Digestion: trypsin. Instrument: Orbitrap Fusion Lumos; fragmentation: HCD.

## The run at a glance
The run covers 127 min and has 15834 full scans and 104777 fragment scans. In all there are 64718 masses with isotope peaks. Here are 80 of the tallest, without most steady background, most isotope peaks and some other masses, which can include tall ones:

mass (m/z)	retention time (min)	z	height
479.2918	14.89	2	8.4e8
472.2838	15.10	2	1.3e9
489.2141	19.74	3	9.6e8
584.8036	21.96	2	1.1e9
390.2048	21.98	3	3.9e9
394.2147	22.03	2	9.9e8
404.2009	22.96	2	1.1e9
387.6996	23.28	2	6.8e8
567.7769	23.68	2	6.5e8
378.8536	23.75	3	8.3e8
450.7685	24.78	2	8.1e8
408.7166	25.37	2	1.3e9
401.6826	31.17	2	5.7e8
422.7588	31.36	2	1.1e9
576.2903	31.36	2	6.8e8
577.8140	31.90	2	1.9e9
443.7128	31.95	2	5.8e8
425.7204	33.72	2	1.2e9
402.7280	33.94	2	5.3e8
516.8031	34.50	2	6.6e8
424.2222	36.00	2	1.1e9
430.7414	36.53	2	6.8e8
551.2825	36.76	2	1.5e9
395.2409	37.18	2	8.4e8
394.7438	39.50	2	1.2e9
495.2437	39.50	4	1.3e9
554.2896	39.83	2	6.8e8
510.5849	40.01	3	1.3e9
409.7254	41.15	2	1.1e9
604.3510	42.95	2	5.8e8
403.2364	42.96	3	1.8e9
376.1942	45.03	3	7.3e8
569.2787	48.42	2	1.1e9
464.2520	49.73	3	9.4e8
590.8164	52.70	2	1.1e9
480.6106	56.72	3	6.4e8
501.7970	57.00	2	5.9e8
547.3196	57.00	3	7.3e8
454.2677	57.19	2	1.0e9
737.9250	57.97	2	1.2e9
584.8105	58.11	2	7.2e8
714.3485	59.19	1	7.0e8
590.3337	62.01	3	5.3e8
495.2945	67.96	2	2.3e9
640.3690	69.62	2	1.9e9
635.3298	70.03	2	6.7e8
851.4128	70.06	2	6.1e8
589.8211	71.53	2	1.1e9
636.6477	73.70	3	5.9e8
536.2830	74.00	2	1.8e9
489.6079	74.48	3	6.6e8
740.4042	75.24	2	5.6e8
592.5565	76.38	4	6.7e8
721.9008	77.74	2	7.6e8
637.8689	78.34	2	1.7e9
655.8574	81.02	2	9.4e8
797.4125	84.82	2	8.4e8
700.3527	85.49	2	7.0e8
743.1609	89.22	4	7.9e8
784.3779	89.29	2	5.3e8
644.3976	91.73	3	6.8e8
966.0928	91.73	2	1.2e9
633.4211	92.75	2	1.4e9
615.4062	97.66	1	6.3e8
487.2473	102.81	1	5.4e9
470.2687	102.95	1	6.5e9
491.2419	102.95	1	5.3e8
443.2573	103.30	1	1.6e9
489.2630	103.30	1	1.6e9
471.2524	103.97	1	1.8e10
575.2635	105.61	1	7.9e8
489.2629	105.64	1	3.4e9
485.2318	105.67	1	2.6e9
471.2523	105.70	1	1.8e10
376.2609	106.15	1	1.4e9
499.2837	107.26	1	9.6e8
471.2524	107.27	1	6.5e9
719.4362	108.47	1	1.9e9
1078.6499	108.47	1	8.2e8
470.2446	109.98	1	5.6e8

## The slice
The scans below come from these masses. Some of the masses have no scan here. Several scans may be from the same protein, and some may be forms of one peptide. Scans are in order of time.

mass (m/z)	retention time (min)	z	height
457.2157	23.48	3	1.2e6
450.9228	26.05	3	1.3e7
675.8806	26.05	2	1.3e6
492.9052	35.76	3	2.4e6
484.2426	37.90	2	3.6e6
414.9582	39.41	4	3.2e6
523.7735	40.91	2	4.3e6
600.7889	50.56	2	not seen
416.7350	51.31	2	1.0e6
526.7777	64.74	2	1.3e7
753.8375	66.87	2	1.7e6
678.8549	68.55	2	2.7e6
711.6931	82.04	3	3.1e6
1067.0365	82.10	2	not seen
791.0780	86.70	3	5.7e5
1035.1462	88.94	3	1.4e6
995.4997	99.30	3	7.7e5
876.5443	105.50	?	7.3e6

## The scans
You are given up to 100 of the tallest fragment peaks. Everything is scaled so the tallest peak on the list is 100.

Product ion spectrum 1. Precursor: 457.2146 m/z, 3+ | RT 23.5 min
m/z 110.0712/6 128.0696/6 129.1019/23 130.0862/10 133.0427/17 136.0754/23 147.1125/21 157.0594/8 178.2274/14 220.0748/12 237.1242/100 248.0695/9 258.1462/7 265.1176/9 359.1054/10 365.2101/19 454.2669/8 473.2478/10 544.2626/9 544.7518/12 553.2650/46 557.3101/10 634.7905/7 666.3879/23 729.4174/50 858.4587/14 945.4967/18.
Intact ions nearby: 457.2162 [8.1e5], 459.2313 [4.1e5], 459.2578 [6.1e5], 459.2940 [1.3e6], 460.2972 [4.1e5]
Rank 1: TYC[Carbamidomethyl]SEPEKVEK
How sure: 99%
Lower-ranked matches: none in contention
What each peak is: 129.1019 [y1-H2O] | 130.0862 [y1-NH3] | 133.0427 [Imm-C(cam)] | 136.0754 [Imm-Y] | 147.1125 [y1] | 220.0748 [int(C[Carbamidomethyl]S-CO)] | 237.1242 [a2] | 248.0695 [int(C[Carbamidomethyl]S)] | 258.1462 [y2-H2O] | 265.1176 [b2] | 365.2101 [y6++] | 454.2669 [int(PEKV)] | 473.2478 [y8++] | 544.2626 [y9-H2O++] | 544.7518 [y9-NH3++] | 553.2650 [y9++] | 634.7905 [y10++] | 729.4174 [y6] | 858.4587 [y7] | 945.4967 [y8]

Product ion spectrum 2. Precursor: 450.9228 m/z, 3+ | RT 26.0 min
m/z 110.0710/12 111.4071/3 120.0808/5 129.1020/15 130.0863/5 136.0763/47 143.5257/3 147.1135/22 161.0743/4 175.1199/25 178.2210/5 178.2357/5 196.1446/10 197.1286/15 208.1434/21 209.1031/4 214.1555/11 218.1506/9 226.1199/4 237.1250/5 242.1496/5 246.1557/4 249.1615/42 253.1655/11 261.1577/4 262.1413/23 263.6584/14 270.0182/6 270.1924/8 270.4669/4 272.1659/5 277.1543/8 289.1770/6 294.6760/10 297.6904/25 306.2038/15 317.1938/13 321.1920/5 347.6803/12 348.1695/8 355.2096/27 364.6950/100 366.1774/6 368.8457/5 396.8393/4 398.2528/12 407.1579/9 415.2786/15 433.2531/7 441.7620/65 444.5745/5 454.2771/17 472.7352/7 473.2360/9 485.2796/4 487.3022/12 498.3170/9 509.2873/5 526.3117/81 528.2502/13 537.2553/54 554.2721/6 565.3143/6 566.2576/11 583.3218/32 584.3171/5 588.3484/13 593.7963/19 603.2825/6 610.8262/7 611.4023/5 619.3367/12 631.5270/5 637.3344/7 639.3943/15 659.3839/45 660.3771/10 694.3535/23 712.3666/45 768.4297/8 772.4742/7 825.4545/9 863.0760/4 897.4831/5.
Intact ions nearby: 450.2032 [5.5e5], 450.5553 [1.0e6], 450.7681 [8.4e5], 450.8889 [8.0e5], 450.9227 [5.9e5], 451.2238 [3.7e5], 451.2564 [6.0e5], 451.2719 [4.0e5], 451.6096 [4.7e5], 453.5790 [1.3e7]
Rank 1: IRQQLEEVHAK
How sure: 99%
Lower-ranked matches: none in contention
What each peak is: 110.0710 [Imm-H] | 129.1020 [y1-H2O] | 130.0863 [y1-NH3] | 147.1135 [y1] | 218.1506 [y2] | 253.1655 [b2-NH3] | 263.6584 [b4++] | 270.1924 [b2] | 347.6803 [y6-H2O++] | 348.1695 [y6-NH3++] | 355.2096 [y3] | 366.1774 [int(EVH)] | 398.2528 [b3] | 454.2771 [y4] | 498.3170 [a4] | 509.2873 [b4-NH3] | 526.3117 [b4] | 565.3143 [y5-H2O] | 583.3218 [y5] | 610.8262 [y10-NH3++] | 611.4023 [a5] | 619.3367 [y10++] | 639.3943 [b5] | 694.3535 [y6-H2O] | 712.3666 [y6] | 768.4297 [b6] | 825.4545 [y7] | 897.4831 [b7]

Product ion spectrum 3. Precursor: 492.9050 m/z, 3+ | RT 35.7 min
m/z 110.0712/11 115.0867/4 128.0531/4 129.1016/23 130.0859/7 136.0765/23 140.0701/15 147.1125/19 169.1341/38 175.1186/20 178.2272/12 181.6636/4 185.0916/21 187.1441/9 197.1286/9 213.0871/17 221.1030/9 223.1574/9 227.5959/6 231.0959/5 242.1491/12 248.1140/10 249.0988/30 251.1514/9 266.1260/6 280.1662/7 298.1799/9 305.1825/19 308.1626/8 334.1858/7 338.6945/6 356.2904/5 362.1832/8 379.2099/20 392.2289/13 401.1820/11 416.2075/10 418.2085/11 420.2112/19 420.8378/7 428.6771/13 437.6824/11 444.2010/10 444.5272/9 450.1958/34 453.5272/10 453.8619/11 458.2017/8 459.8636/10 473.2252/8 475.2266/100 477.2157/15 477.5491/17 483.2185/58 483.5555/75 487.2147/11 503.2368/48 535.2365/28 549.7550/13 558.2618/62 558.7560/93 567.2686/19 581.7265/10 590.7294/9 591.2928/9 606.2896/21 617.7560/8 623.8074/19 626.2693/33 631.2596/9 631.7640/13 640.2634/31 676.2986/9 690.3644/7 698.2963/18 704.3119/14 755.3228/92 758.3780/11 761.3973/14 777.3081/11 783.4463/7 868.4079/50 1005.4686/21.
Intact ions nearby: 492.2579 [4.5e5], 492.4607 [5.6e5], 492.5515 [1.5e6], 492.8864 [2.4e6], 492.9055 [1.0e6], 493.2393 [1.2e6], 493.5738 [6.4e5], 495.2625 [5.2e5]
Rank 1: ETIQHIGYDDSAK
How sure: 99%
Lower-ranked matches: none in contention
What each peak is: 110.0712 [Imm-H] | 129.1016 [y1-H2O] | 130.0859 [y1-NH3] | 136.0765 [Imm-Y] | 147.1125 [y1] | 213.0871 [b2-H2O] | 231.0959 [b2] | 305.1825 [y3] | 379.2099 [int(IQH)] | 416.2075 [y11+++] | 420.2112 [y4] | 503.2368 [y9++] | 535.2365 [y5] | 558.2618 [y10-H2O++] | 558.7560 [y10-NH3++] | 567.2686 [y10++] | 591.2928 [b5-H2O] | 623.8074 [y11++] | 698.2963 [y6] | 755.3228 [y7] | 761.3973 [b7-H2O] | 868.4079 [y8] | 1005.4686 [y9]

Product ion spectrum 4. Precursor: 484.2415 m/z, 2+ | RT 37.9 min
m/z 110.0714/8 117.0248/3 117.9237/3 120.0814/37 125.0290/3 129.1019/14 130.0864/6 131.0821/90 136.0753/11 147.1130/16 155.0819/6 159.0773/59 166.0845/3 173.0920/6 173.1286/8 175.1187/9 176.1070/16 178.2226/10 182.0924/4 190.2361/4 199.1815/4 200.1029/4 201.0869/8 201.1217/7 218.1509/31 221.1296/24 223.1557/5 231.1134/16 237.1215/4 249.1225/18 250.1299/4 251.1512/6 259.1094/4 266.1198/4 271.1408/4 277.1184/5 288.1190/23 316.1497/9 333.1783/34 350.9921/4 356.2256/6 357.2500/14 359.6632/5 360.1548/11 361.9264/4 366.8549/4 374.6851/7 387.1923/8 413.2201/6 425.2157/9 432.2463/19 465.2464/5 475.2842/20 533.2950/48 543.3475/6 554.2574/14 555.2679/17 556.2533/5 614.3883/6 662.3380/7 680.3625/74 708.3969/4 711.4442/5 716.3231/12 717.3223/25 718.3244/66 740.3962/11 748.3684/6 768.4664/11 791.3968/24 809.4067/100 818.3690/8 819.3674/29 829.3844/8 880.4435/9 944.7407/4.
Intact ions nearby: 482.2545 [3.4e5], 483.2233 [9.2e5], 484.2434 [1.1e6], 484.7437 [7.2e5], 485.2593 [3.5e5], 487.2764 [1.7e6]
Rank 1: SAEFTVDAK
How sure: 99%
Lower-ranked matches: none in contention
What each peak is: 120.0814 [Imm-F] | 129.1019 [y1-H2O] | 130.0864 [y1-NH3] | 131.0821 [a2] | 147.1130 [y1] | 159.0773 [b2] | 173.0920 [int(AE-CO)] | 201.0869 [int(AE)] | 201.1217 [y2-NH3] | 218.1509 [y2] | 259.1094 [int(EF-H2O)] | 277.1184 [int(EF)] | 288.1190 [b3] | 316.1497 [y3-NH3] | 333.1783 [y3] | 432.2463 [y4] | 533.2950 [y5] | 680.3625 [y6] | 791.3968 [y7-H2O] | 809.4067 [y7] | 880.4435 [y8]
Looks chimeric with: FTYEYSR, 2+, precursor 483.22. Ions: 175.1187 [y1] | 249.1225 [b2] | 425.2157 [y3] | 554.2574 [y4] | 717.3223 [y5] | 818.3690 [y6]

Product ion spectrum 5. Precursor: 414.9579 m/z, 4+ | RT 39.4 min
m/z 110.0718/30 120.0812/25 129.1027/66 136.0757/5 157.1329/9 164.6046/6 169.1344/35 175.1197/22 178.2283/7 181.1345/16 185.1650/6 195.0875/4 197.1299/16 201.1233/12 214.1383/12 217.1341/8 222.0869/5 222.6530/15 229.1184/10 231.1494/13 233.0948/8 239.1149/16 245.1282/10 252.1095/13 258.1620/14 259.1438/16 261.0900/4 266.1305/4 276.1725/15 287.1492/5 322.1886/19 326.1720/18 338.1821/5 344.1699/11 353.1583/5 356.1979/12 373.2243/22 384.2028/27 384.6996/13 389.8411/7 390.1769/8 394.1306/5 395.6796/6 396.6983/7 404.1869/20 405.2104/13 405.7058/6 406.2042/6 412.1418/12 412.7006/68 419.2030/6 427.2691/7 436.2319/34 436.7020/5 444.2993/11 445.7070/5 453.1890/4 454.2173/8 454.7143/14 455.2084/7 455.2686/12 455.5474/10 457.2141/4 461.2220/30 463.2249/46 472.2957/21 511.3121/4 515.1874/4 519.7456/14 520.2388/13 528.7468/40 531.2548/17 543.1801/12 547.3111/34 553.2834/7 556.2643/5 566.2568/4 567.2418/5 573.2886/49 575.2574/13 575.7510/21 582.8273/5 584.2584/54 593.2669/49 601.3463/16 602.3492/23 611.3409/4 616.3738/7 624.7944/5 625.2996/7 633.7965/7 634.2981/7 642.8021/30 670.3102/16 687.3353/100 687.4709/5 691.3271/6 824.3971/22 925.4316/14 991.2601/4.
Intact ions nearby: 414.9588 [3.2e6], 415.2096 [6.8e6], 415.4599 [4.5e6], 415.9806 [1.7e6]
Rank 1: KFPVEMTHNHNFR
How sure: 99%
Lower-ranked matches: none in contention
What each peak is: 110.0718 [Imm-H] | 120.0812 [Imm-F] | 169.1344 [int(PV-CO)] | 175.1197 [y1] | 197.1299 [int(PV)] | 201.1233 [int(VE-CO)] | 217.1341 [int(FP-CO)] | 229.1184 [int(VE)] | 233.0948 [int(MT)] | 239.1149 [int(TH)] | 245.1282 [int(FP)] | 252.1095 [int(HN)] | 258.1620 [b2-H2O] | 259.1438 [b2-NH3] | 261.0900 [int(EM)] | 276.1725 [b2] | 287.1492 [y4++] | 322.1886 [y2] | 326.1720 [int(PVE)] | 344.1699 [y5++] | 353.1583 [int(THN)] | 356.1979 [b3-NH3] | 373.2243 [b3] | 404.1869 [y6-NH3++] | 412.7006 [y6++] | 419.2030 [y3-NH3] | 436.2319 [y3] | 444.2993 [a4] | 454.2173 [y7-H2O++] | 454.7143 [y7-NH3++] | 455.2686 [b4-NH3] | 457.2141 [int(PVEM)] | 461.2220 [y11+++] | 463.2249 [y7++] | 472.2957 [b4] | 519.7456 [y8-H2O++] | 528.7468 [y8++] | 556.2643 [y4-NH3] | 573.2886 [y4] | 584.2584 [y9-H2O++] | 593.2669 [y9++] | 633.7965 [y10-H2O++] | 634.2981 [y10-H2O++ M+1] | 642.8021 [y10++] | 670.3102 [y5-NH3] | 687.3353 [y5] | 691.3271 [y11++] | 824.3971 [y6]

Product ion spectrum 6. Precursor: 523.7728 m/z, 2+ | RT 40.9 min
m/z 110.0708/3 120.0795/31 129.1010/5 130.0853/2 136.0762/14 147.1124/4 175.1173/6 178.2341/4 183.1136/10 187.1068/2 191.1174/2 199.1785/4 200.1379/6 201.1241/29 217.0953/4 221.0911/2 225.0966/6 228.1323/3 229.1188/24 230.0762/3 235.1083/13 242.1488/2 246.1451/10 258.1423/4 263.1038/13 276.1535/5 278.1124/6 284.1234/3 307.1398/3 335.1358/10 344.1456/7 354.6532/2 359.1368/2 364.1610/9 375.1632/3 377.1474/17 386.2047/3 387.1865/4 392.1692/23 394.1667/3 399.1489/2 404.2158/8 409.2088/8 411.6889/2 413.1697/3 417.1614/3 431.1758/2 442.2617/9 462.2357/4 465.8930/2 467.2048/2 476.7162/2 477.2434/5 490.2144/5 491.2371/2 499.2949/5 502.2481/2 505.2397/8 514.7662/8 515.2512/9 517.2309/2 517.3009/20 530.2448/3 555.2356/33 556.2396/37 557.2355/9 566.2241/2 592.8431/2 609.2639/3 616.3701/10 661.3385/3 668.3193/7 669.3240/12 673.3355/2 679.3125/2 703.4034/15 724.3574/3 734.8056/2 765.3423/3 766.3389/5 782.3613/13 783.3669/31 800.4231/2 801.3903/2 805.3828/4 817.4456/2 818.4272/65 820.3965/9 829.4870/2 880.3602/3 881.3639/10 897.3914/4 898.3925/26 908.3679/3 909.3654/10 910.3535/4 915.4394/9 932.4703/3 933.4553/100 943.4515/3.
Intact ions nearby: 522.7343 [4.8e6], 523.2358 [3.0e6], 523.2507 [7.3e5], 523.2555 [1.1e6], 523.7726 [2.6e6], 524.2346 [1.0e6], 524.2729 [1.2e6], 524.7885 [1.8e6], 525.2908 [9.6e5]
Rank 1: IDDSVLQEK
How sure: 99%
Lower-ranked matches: none in contention
What each peak is: 129.1010 [y1-H2O] | 130.0853 [y1-NH3] | 147.1124 [y1] | 201.1241 [a2] | 229.1188 [b2] | 258.1423 [y2-H2O] | 276.1535 [y2] | 344.1456 [b3] | 386.2047 [y3-H2O] | 387.1865 [y3-NH3] | 404.2158 [y3] | 413.1697 [b4-H2O] | 417.1614 [int(DDSV)] | 431.1758 [b4] | 499.2949 [y4-H2O] | 502.2481 [a5] | 514.7662 [precursor-H2O++] | 515.2512 [precursor-NH3++] | 517.3009 [y4] | 530.2448 [b5] | 616.3701 [y5] | 703.4034 [y6] | 800.4231 [y7-H2O] | 801.3903 [y7-NH3] | 818.4272 [y7] | 915.4394 [y8-H2O] | 933.4553 [y8]

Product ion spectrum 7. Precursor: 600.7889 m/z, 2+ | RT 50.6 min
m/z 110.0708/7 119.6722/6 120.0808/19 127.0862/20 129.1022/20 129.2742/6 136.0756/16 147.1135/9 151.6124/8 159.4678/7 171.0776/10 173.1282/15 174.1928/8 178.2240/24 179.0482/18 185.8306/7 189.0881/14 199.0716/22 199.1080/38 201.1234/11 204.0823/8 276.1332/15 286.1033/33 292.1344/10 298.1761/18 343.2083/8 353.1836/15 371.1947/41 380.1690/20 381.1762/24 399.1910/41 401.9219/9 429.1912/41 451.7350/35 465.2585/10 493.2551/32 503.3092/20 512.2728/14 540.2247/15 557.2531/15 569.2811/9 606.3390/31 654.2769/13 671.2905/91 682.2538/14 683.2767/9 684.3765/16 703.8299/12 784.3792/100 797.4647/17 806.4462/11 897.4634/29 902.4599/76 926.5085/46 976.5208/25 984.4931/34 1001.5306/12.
Rank 1: ESSLLNQHIC[Carbamidomethyl]
How sure: 99%
Lower-ranked matches: none in contention
What each peak is: 110.0708 [Imm-H] | 179.0482 [y1] | 189.0881 [a2] | 199.0716 [b2-H2O] | 286.1033 [b3-H2O] | 292.1344 [y2] | 380.1690 [int(NQH)] | 399.1910 [b4-H2O] | 429.1912 [y3] | 493.2551 [int(LNQH)] | 512.2728 [b5-H2O] | 540.2247 [y4-NH3] | 557.2531 [y4] | 654.2769 [y5-NH3] | 671.2905 [y5] | 784.3792 [y6] | 897.4634 [y7] | 984.4931 [y8]

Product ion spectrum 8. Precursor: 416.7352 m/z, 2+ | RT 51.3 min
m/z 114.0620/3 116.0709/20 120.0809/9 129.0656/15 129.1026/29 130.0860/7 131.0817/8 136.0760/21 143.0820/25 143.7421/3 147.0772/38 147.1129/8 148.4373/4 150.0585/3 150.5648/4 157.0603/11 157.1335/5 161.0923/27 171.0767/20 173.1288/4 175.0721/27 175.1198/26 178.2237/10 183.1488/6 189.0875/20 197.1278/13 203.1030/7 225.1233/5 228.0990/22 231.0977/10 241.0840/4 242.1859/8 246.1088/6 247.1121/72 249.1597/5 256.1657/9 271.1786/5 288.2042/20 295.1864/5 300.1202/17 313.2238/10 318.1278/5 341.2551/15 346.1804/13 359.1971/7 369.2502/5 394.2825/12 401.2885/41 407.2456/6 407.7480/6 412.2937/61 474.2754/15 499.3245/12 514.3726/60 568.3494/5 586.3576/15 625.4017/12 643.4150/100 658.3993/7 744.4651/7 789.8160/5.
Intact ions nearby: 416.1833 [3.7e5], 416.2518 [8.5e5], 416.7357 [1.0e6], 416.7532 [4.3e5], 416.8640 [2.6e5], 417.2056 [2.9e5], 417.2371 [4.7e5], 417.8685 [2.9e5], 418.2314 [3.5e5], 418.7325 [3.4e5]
Rank 1: SSAIKVPM
How sure: 99%
Lower-ranked matches: none in contention
What each peak is: 147.0772 [a2] | 150.0585 [y1] | 157.0603 [b2-H2O] | 175.0721 [b2] | 228.0990 [b3-H2O] | 246.1088 [b3] | 247.1121 [y2] | 313.2238 [int(AIK)] | 341.2551 [int(IKV)] | 346.1804 [y3] | 359.1971 [b4] | 412.2937 [int(AIKV)] | 474.2754 [y4] | 568.3494 [b6-H2O] | 586.3576 [b6] | 658.3993 [y6]

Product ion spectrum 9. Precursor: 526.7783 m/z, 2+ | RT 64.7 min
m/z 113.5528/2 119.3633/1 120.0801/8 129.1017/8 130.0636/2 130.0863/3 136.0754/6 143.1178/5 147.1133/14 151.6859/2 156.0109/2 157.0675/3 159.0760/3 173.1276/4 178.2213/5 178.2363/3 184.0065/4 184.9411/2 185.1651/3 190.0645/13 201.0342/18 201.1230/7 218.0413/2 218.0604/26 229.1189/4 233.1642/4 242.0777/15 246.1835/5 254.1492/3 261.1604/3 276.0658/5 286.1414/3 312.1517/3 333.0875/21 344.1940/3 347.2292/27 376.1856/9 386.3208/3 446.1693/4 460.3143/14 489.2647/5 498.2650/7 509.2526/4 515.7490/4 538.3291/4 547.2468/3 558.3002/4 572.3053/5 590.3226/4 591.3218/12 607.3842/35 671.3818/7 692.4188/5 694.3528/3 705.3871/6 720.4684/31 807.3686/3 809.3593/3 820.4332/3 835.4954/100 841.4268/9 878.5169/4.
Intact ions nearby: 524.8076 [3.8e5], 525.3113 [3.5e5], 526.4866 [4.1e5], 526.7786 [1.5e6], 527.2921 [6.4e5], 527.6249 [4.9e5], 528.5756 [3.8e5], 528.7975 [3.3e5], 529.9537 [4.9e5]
Rank 1: GC[Carbamidomethyl]DLFITVK
How sure: 99%
Lower-ranked matches: none in contention
What each peak is: 120.0801 [Imm-F] | 129.1017 [y1-H2O] | 130.0863 [y1-NH3] | 147.1133 [y1] | 173.1276 [int(TV-CO)] | 190.0645 [a2] | 201.1230 [int(TV)] | 218.0604 [b2] | 229.1189 [int(DL)] | 233.1642 [int(LF-CO)] | 246.1835 [y2] | 261.1604 [int(LF)] | 276.0658 [int(C[Carbamidomethyl]D)] | 333.0875 [b3] | 347.2292 [y3] | 376.1856 [int(DLF)] | 446.1693 [b4] | 460.3143 [y4] | 489.2647 [y8-H2O++] | 498.2650 [y8++] | 607.3842 [y5] | 720.4684 [y6] | 807.3686 [b7] | 835.4954 [y7]

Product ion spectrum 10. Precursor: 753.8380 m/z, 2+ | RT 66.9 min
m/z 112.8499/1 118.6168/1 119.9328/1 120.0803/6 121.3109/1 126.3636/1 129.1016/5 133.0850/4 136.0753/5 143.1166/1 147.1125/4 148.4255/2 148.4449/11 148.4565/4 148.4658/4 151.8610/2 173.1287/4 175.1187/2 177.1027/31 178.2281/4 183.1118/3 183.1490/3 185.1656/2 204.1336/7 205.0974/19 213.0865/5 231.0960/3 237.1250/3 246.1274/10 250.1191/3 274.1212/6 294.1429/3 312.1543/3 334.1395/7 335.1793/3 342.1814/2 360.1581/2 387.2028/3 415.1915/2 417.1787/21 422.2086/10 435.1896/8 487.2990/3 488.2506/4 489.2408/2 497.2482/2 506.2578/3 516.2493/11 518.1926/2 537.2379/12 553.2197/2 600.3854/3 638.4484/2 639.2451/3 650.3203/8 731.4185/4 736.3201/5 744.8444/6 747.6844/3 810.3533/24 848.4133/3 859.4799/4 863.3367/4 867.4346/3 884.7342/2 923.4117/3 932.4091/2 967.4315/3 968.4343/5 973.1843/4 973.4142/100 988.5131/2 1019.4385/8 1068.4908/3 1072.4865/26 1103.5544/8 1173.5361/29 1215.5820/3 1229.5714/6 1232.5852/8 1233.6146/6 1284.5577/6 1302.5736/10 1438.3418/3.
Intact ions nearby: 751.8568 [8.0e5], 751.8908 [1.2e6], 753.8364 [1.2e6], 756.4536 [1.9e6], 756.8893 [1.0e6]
Rank 1: GFETVYC[Carbamidomethyl]IDSMGK
How sure: 99%
Lower-ranked matches: none in contention
What each peak is: 120.0803 [Imm-F] | 129.1016 [y1-H2O] | 136.0753 [Imm-Y] | 147.1125 [y1] | 177.1027 [a2] | 204.1336 [y2] | 205.0974 [b2] | 246.1274 [int(C[Carbamidomethyl]I-CO)] | 274.1212 [int(C[Carbamidomethyl]I)] | 334.1395 [b3] | 335.1793 [y3] | 417.1787 [b4-H2O] | 422.2086 [y4] | 435.1896 [b4] | 516.2493 [b5-H2O] | 537.2379 [y5] | 650.3203 [y6] | 810.3533 [y7] | 973.4142 [y8] | 1072.4865 [y9] | 1173.5361 [y10] | 1284.5577 [y11-H2O] | 1302.5736 [y11]

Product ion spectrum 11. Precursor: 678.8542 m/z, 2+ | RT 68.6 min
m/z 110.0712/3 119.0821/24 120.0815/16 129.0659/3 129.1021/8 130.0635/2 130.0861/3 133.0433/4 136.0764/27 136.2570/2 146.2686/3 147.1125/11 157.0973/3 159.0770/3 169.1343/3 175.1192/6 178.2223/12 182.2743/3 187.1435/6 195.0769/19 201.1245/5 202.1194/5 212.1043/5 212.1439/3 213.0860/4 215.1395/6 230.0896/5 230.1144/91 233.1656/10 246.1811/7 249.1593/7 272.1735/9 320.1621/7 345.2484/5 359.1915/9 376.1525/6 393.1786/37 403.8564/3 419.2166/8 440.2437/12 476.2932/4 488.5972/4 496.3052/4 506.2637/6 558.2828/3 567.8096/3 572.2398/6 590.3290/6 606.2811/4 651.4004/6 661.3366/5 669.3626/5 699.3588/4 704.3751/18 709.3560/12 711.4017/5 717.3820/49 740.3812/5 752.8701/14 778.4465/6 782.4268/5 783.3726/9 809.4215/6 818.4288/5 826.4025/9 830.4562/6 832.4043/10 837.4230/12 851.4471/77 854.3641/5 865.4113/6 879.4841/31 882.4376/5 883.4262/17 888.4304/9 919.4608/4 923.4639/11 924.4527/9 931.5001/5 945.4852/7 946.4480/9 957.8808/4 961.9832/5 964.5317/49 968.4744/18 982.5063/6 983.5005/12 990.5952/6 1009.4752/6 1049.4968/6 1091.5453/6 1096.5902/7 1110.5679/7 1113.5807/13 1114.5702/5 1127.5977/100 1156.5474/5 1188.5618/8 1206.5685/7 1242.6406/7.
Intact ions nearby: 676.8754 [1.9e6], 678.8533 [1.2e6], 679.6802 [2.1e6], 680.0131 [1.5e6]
Rank 1: TQYIFNNMVVK
How sure: 99%
Lower-ranked matches: none in contention
What each peak is: 120.0815 [Imm-F] | 129.1021 [y1-H2O] | 130.0861 [y1-NH3] | 136.0764 [Imm-Y] | 147.1125 [y1] | 202.1194 [a2] | 212.1043 [b2-H2O] | 213.0860 [b2-NH3] | 230.1144 [b2] | 246.1811 [y2] | 345.2484 [y3] | 376.1525 [b3-NH3] | 393.1786 [b3] | 476.2932 [y4] | 506.2637 [b4] | 590.3290 [y5] | 704.3751 [y6] | 851.4471 [y7] | 964.5317 [y8] | 1110.5679 [y9-NH3] | 1127.5977 [y9]

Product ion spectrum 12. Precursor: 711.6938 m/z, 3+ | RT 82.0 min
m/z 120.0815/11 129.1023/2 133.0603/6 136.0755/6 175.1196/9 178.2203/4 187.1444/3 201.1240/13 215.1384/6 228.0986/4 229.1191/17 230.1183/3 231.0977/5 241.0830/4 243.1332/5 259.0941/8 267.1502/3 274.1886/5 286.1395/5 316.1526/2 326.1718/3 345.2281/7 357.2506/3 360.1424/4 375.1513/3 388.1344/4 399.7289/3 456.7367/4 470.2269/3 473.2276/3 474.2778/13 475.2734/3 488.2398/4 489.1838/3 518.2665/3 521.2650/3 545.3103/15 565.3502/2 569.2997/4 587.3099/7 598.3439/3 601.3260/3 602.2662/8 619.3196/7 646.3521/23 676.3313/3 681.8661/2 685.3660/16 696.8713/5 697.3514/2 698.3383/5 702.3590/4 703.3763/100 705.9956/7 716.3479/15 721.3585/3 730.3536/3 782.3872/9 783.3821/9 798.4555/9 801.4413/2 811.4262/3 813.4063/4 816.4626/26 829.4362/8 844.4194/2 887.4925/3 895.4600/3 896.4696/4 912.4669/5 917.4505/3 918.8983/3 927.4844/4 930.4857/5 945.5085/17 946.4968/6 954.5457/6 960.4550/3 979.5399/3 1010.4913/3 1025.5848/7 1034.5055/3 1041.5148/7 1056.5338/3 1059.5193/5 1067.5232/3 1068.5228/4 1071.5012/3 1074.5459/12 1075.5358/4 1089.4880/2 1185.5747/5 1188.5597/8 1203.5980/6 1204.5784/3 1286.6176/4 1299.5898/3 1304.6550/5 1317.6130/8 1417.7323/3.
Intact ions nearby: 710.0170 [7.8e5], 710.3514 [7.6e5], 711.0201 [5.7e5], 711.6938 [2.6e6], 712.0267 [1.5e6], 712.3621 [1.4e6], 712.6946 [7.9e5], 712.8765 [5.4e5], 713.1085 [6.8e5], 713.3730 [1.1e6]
Rank 1: VESSALELTEEELGTAEAVR
How sure: 99%
Lower-ranked matches: none in contention
What each peak is: 175.1196 [y1] | 201.1240 [a2] | 229.1191 [b2] | 231.0977 [int(TE)] | 241.0830 [int(EE-H2O)] | 243.1332 [int(LE)] | 259.0941 [int(EE)] | 274.1886 [y2] | 316.1526 [b3] | 345.2281 [y3] | 360.1424 [int(TEE)] | 375.1513 [int(ESSA)] | 388.1344 [int(EEE)] | 399.7289 [y8-H2O++] | 473.2276 [int(ELTE)] | 474.2778 [y4] | 489.1838 [int(TEEE)] | 545.3103 [y5] | 569.2997 [b6-H2O] | 587.3099 [b6] | 646.3521 [y6] | 685.3660 [y7-H2O] | 698.3383 [b7-H2O] | 703.3763 [y7] | 716.3479 [b7] | 798.4555 [y8-H2O] | 801.4413 [a8] | 811.4262 [b8-H2O] | 816.4626 [y8] | 829.4362 [b8] | 912.4669 [b9-H2O] | 927.4844 [y9-H2O] | 930.4857 [b9] | 945.5085 [y9] | 1041.5148 [b10-H2O] | 1056.5338 [y10-H2O] | 1059.5193 [b10] | 1074.5459 [y10] | 1185.5747 [y11-H2O] | 1188.5597 [b11] | 1203.5980 [y11] | 1286.6176 [y12-H2O] | 1299.5898 [b12-H2O] | 1304.6550 [y12] | 1317.6130 [b12] | 1417.7323 [y13]
Looks chimeric with: TLQEAFPGAFGDLYTQNTR, 3+, precursor 710.35. Ions: 215.1384 [b2] | 619.3196 [y5] | 782.3872 [y6] | 844.4194 [b8] | 1010.4913 [y8] | 1067.5232 [y9]

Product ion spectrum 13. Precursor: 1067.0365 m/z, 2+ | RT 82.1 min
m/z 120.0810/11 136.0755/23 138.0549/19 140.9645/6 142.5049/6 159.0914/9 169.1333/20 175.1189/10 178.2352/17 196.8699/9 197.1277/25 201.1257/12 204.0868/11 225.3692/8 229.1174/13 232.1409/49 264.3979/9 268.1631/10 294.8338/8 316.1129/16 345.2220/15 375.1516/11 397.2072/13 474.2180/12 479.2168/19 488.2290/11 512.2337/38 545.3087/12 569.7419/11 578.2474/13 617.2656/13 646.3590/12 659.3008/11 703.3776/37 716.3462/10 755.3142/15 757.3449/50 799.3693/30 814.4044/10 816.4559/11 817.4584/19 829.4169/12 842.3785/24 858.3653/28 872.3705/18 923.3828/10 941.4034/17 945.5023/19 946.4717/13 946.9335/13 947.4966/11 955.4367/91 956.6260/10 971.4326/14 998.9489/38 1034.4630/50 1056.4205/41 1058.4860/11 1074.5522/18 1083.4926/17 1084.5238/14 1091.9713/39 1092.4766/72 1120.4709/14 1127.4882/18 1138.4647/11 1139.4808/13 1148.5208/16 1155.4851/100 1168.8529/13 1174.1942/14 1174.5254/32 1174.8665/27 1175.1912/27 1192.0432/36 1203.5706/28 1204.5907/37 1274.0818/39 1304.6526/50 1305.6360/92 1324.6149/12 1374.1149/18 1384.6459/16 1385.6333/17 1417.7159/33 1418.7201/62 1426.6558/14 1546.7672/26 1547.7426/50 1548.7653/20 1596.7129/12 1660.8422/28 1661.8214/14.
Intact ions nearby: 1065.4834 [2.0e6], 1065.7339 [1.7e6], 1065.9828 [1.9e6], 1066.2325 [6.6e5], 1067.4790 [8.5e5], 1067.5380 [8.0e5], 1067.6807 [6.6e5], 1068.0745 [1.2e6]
Same neutral mass as scan 12, at another charge and at about the same time. Recurring here: scan 12's y5, y6, y7, y8, y9, y10, y12 and y13.
Rank 1: VESSALELTEEELGTAEAVR
How sure: 99%
Lower-ranked matches: none in contention
What each peak is: 175.1189 [y1] | 201.1257 [a2] | 229.1174 [b2] | 345.2220 [y3] | 474.2180 [b5] | 545.3087 [y5] | 646.3590 [y6] | 703.3776 [y7] | 716.3462 [b7] | 816.4559 [y8] | 829.4169 [b8] | 945.5023 [y9] | 1074.5522 [y10] | 1203.5706 [y11] | 1304.6526 [y12] | 1417.7159 [y13] | 1546.7672 [y14]

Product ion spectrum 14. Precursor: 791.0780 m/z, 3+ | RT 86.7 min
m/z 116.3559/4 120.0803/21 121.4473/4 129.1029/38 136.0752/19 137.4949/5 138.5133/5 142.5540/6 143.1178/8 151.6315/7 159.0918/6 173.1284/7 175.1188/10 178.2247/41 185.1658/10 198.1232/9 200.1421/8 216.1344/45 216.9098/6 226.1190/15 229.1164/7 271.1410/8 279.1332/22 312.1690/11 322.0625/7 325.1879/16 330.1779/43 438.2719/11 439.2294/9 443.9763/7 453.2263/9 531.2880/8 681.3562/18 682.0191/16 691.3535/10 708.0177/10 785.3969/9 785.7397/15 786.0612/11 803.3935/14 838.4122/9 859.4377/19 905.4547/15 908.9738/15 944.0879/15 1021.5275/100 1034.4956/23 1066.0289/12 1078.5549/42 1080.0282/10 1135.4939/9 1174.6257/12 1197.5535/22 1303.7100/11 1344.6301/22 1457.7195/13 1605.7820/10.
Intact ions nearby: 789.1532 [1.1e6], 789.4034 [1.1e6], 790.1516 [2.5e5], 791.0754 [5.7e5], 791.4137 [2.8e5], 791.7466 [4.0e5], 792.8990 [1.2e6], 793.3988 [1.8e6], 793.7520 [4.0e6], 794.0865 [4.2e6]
Rank 1: SKNPQVLFLFYEDMKENIR
How sure: 99%
Lower-ranked matches: none in contention
What each peak is: 120.0803 [Imm-F] | 136.0752 [Imm-Y] | 175.1188 [y1] | 198.1232 [b2-H2O] | 216.1344 [b2] | 226.1190 [int(PQ)] | 312.1690 [b3-H2O] | 325.1879 [int(PQV)] | 330.1779 [b3] | 438.2719 [int(PQVL)] | 439.2294 [int(NPQV)] | 453.2263 [y7++] | 531.2880 [y4] | 681.3562 [y16+++] | 785.3969 [precursor-NH3+++] | 859.4377 [y13++] | 905.4547 [y7] | 908.9738 [y14++] | 1021.5275 [y16++] | 1034.4956 [y8] | 1078.5549 [y17++] | 1197.5535 [y9] | 1344.6301 [y10] | 1457.7195 [y11]

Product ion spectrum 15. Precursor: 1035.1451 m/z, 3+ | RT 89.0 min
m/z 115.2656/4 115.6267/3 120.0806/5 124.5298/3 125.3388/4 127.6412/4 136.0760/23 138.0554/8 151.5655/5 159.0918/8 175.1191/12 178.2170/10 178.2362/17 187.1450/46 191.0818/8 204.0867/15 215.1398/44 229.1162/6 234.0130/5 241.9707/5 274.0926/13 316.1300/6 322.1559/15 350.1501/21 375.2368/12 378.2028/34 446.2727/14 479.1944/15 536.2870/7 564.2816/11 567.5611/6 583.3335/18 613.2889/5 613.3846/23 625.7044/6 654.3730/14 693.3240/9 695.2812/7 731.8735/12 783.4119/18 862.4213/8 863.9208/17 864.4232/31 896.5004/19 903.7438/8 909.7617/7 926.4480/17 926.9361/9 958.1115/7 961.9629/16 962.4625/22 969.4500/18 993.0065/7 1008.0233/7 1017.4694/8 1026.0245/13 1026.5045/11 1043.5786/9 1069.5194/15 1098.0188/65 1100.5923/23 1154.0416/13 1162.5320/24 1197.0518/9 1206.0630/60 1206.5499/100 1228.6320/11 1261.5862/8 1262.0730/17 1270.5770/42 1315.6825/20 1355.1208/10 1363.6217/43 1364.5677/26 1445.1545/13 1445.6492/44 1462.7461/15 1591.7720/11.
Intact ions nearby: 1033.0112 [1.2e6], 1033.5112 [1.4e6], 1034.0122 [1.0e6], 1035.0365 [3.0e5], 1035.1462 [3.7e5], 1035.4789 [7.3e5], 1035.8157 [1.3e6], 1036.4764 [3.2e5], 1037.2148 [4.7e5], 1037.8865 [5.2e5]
Rank 1: TLYWESEGSQAEMEFSQGFLEAHASLR
How sure: 99%
Lower-ranked matches: none in contention
What each peak is: 120.0806 [Imm-F] | 136.0760 [Imm-Y] | 159.0918 [Imm-W] | 175.1191 [y1] | 187.1450 [a2] | 215.1398 [b2] | 316.1300 [int(WE)] | 322.1559 [int(YW-CO)] | 350.1501 [int(YW)] | 375.2368 [y3] | 378.2028 [b3] | 446.2727 [y4] | 479.1944 [int(YWE)] | 536.2870 [a4] | 564.2816 [b4] | 583.3335 [y5] | 654.3730 [y6] | 693.3240 [b5] | 731.8735 [y13++] | 783.4119 [y7] | 896.5004 [y8] | 926.4480 [y16++] | 961.9629 [y17++] | 962.4625 [y17++ M+1] | 1017.4694 [y18-NH3++] | 1043.5786 [y9] | 1069.5194 [y19++] | 1098.0188 [y20++] | 1100.5923 [y10] | 1154.0416 [y21-NH3++] | 1162.5320 [y21++] | 1197.0518 [y22-H2O++] | 1206.0630 [y22++] | 1228.6320 [y11] | 1261.5862 [y23-H2O++] | 1262.0730 [y23-NH3++] | 1270.5770 [y23++] | 1315.6825 [y12] | 1355.1208 [y24-NH3++] | 1363.6217 [y24++] | 1364.5677 [b12-NH3] | 1445.1545 [y25++] | 1462.7461 [y13] | 1591.7720 [y14]

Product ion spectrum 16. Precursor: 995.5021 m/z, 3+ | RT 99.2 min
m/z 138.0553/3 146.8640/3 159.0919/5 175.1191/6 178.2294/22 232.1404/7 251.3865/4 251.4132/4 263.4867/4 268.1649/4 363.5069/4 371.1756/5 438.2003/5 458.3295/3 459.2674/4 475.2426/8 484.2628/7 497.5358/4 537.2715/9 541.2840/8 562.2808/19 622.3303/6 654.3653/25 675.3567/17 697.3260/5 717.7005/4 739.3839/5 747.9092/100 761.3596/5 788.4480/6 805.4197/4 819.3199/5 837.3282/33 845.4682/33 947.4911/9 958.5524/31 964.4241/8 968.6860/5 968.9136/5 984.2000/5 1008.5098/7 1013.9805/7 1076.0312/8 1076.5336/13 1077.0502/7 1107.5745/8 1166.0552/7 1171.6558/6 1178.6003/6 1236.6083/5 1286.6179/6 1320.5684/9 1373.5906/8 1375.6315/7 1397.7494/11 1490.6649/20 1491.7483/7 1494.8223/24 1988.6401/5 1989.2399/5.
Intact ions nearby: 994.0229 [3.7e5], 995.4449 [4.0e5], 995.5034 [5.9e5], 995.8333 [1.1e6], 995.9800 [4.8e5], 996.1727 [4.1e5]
Rank 1: VAPIC[Carbamidomethyl]LPGTSSEYDPPENVLGLISGWGR
How sure: 99%
Lower-ranked matches: none in contention
What each peak is: 159.0919 [Imm-W] | 175.1191 [y1] | 232.1404 [y2] | 268.1649 [b3] | 371.1756 [int(PIC[Carbamidomethyl])] | 438.2003 [int(PPEN)] | 475.2426 [y4] | 484.2628 [int(PIC[Carbamidomethyl]L)] | 541.2840 [b5] | 562.2808 [y5] | 654.3653 [b6] | 675.3567 [y6] | 739.3839 [y14-NH3++] | 747.9092 [y14++] | 788.4480 [y7] | 805.4197 [y15++] | 845.4682 [y8] | 958.5524 [y9] | 1166.0552 [y22++] | 1171.6558 [y11] | 1375.6315 [b13] | 1397.7494 [y13] | 1490.6649 [b14] | 1494.8223 [y14]

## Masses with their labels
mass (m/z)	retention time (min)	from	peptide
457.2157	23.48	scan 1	TYC[Carbamidomethyl]SEPEKVEK
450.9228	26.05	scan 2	IRQQLEEVHAK
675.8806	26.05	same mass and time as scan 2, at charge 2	IRQQLEEVHAK
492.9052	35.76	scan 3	ETIQHIGYDDSAK
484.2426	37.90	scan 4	SAEFTVDAK
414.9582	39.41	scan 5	KFPVEMTHNHNFR
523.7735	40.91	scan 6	IDDSVLQEK
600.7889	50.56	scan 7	ESSLLNQHIC[Carbamidomethyl]
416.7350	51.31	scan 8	SSAIKVPM
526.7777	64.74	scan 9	GC[Carbamidomethyl]DLFITVK
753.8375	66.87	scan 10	GFETVYC[Carbamidomethyl]IDSMGK
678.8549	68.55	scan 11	TQYIFNNMVVK
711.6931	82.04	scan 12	VESSALELTEEELGTAEAVR
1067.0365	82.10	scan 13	VESSALELTEEELGTAEAVR
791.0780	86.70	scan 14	SKNPQVLFLFYEDMKENIR
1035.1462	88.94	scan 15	TLYWESEGSQAEMEFSQGFLEAHASLR
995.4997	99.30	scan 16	VAPIC[Carbamidomethyl]LPGTSSEYDPPENVLGLISGWGR
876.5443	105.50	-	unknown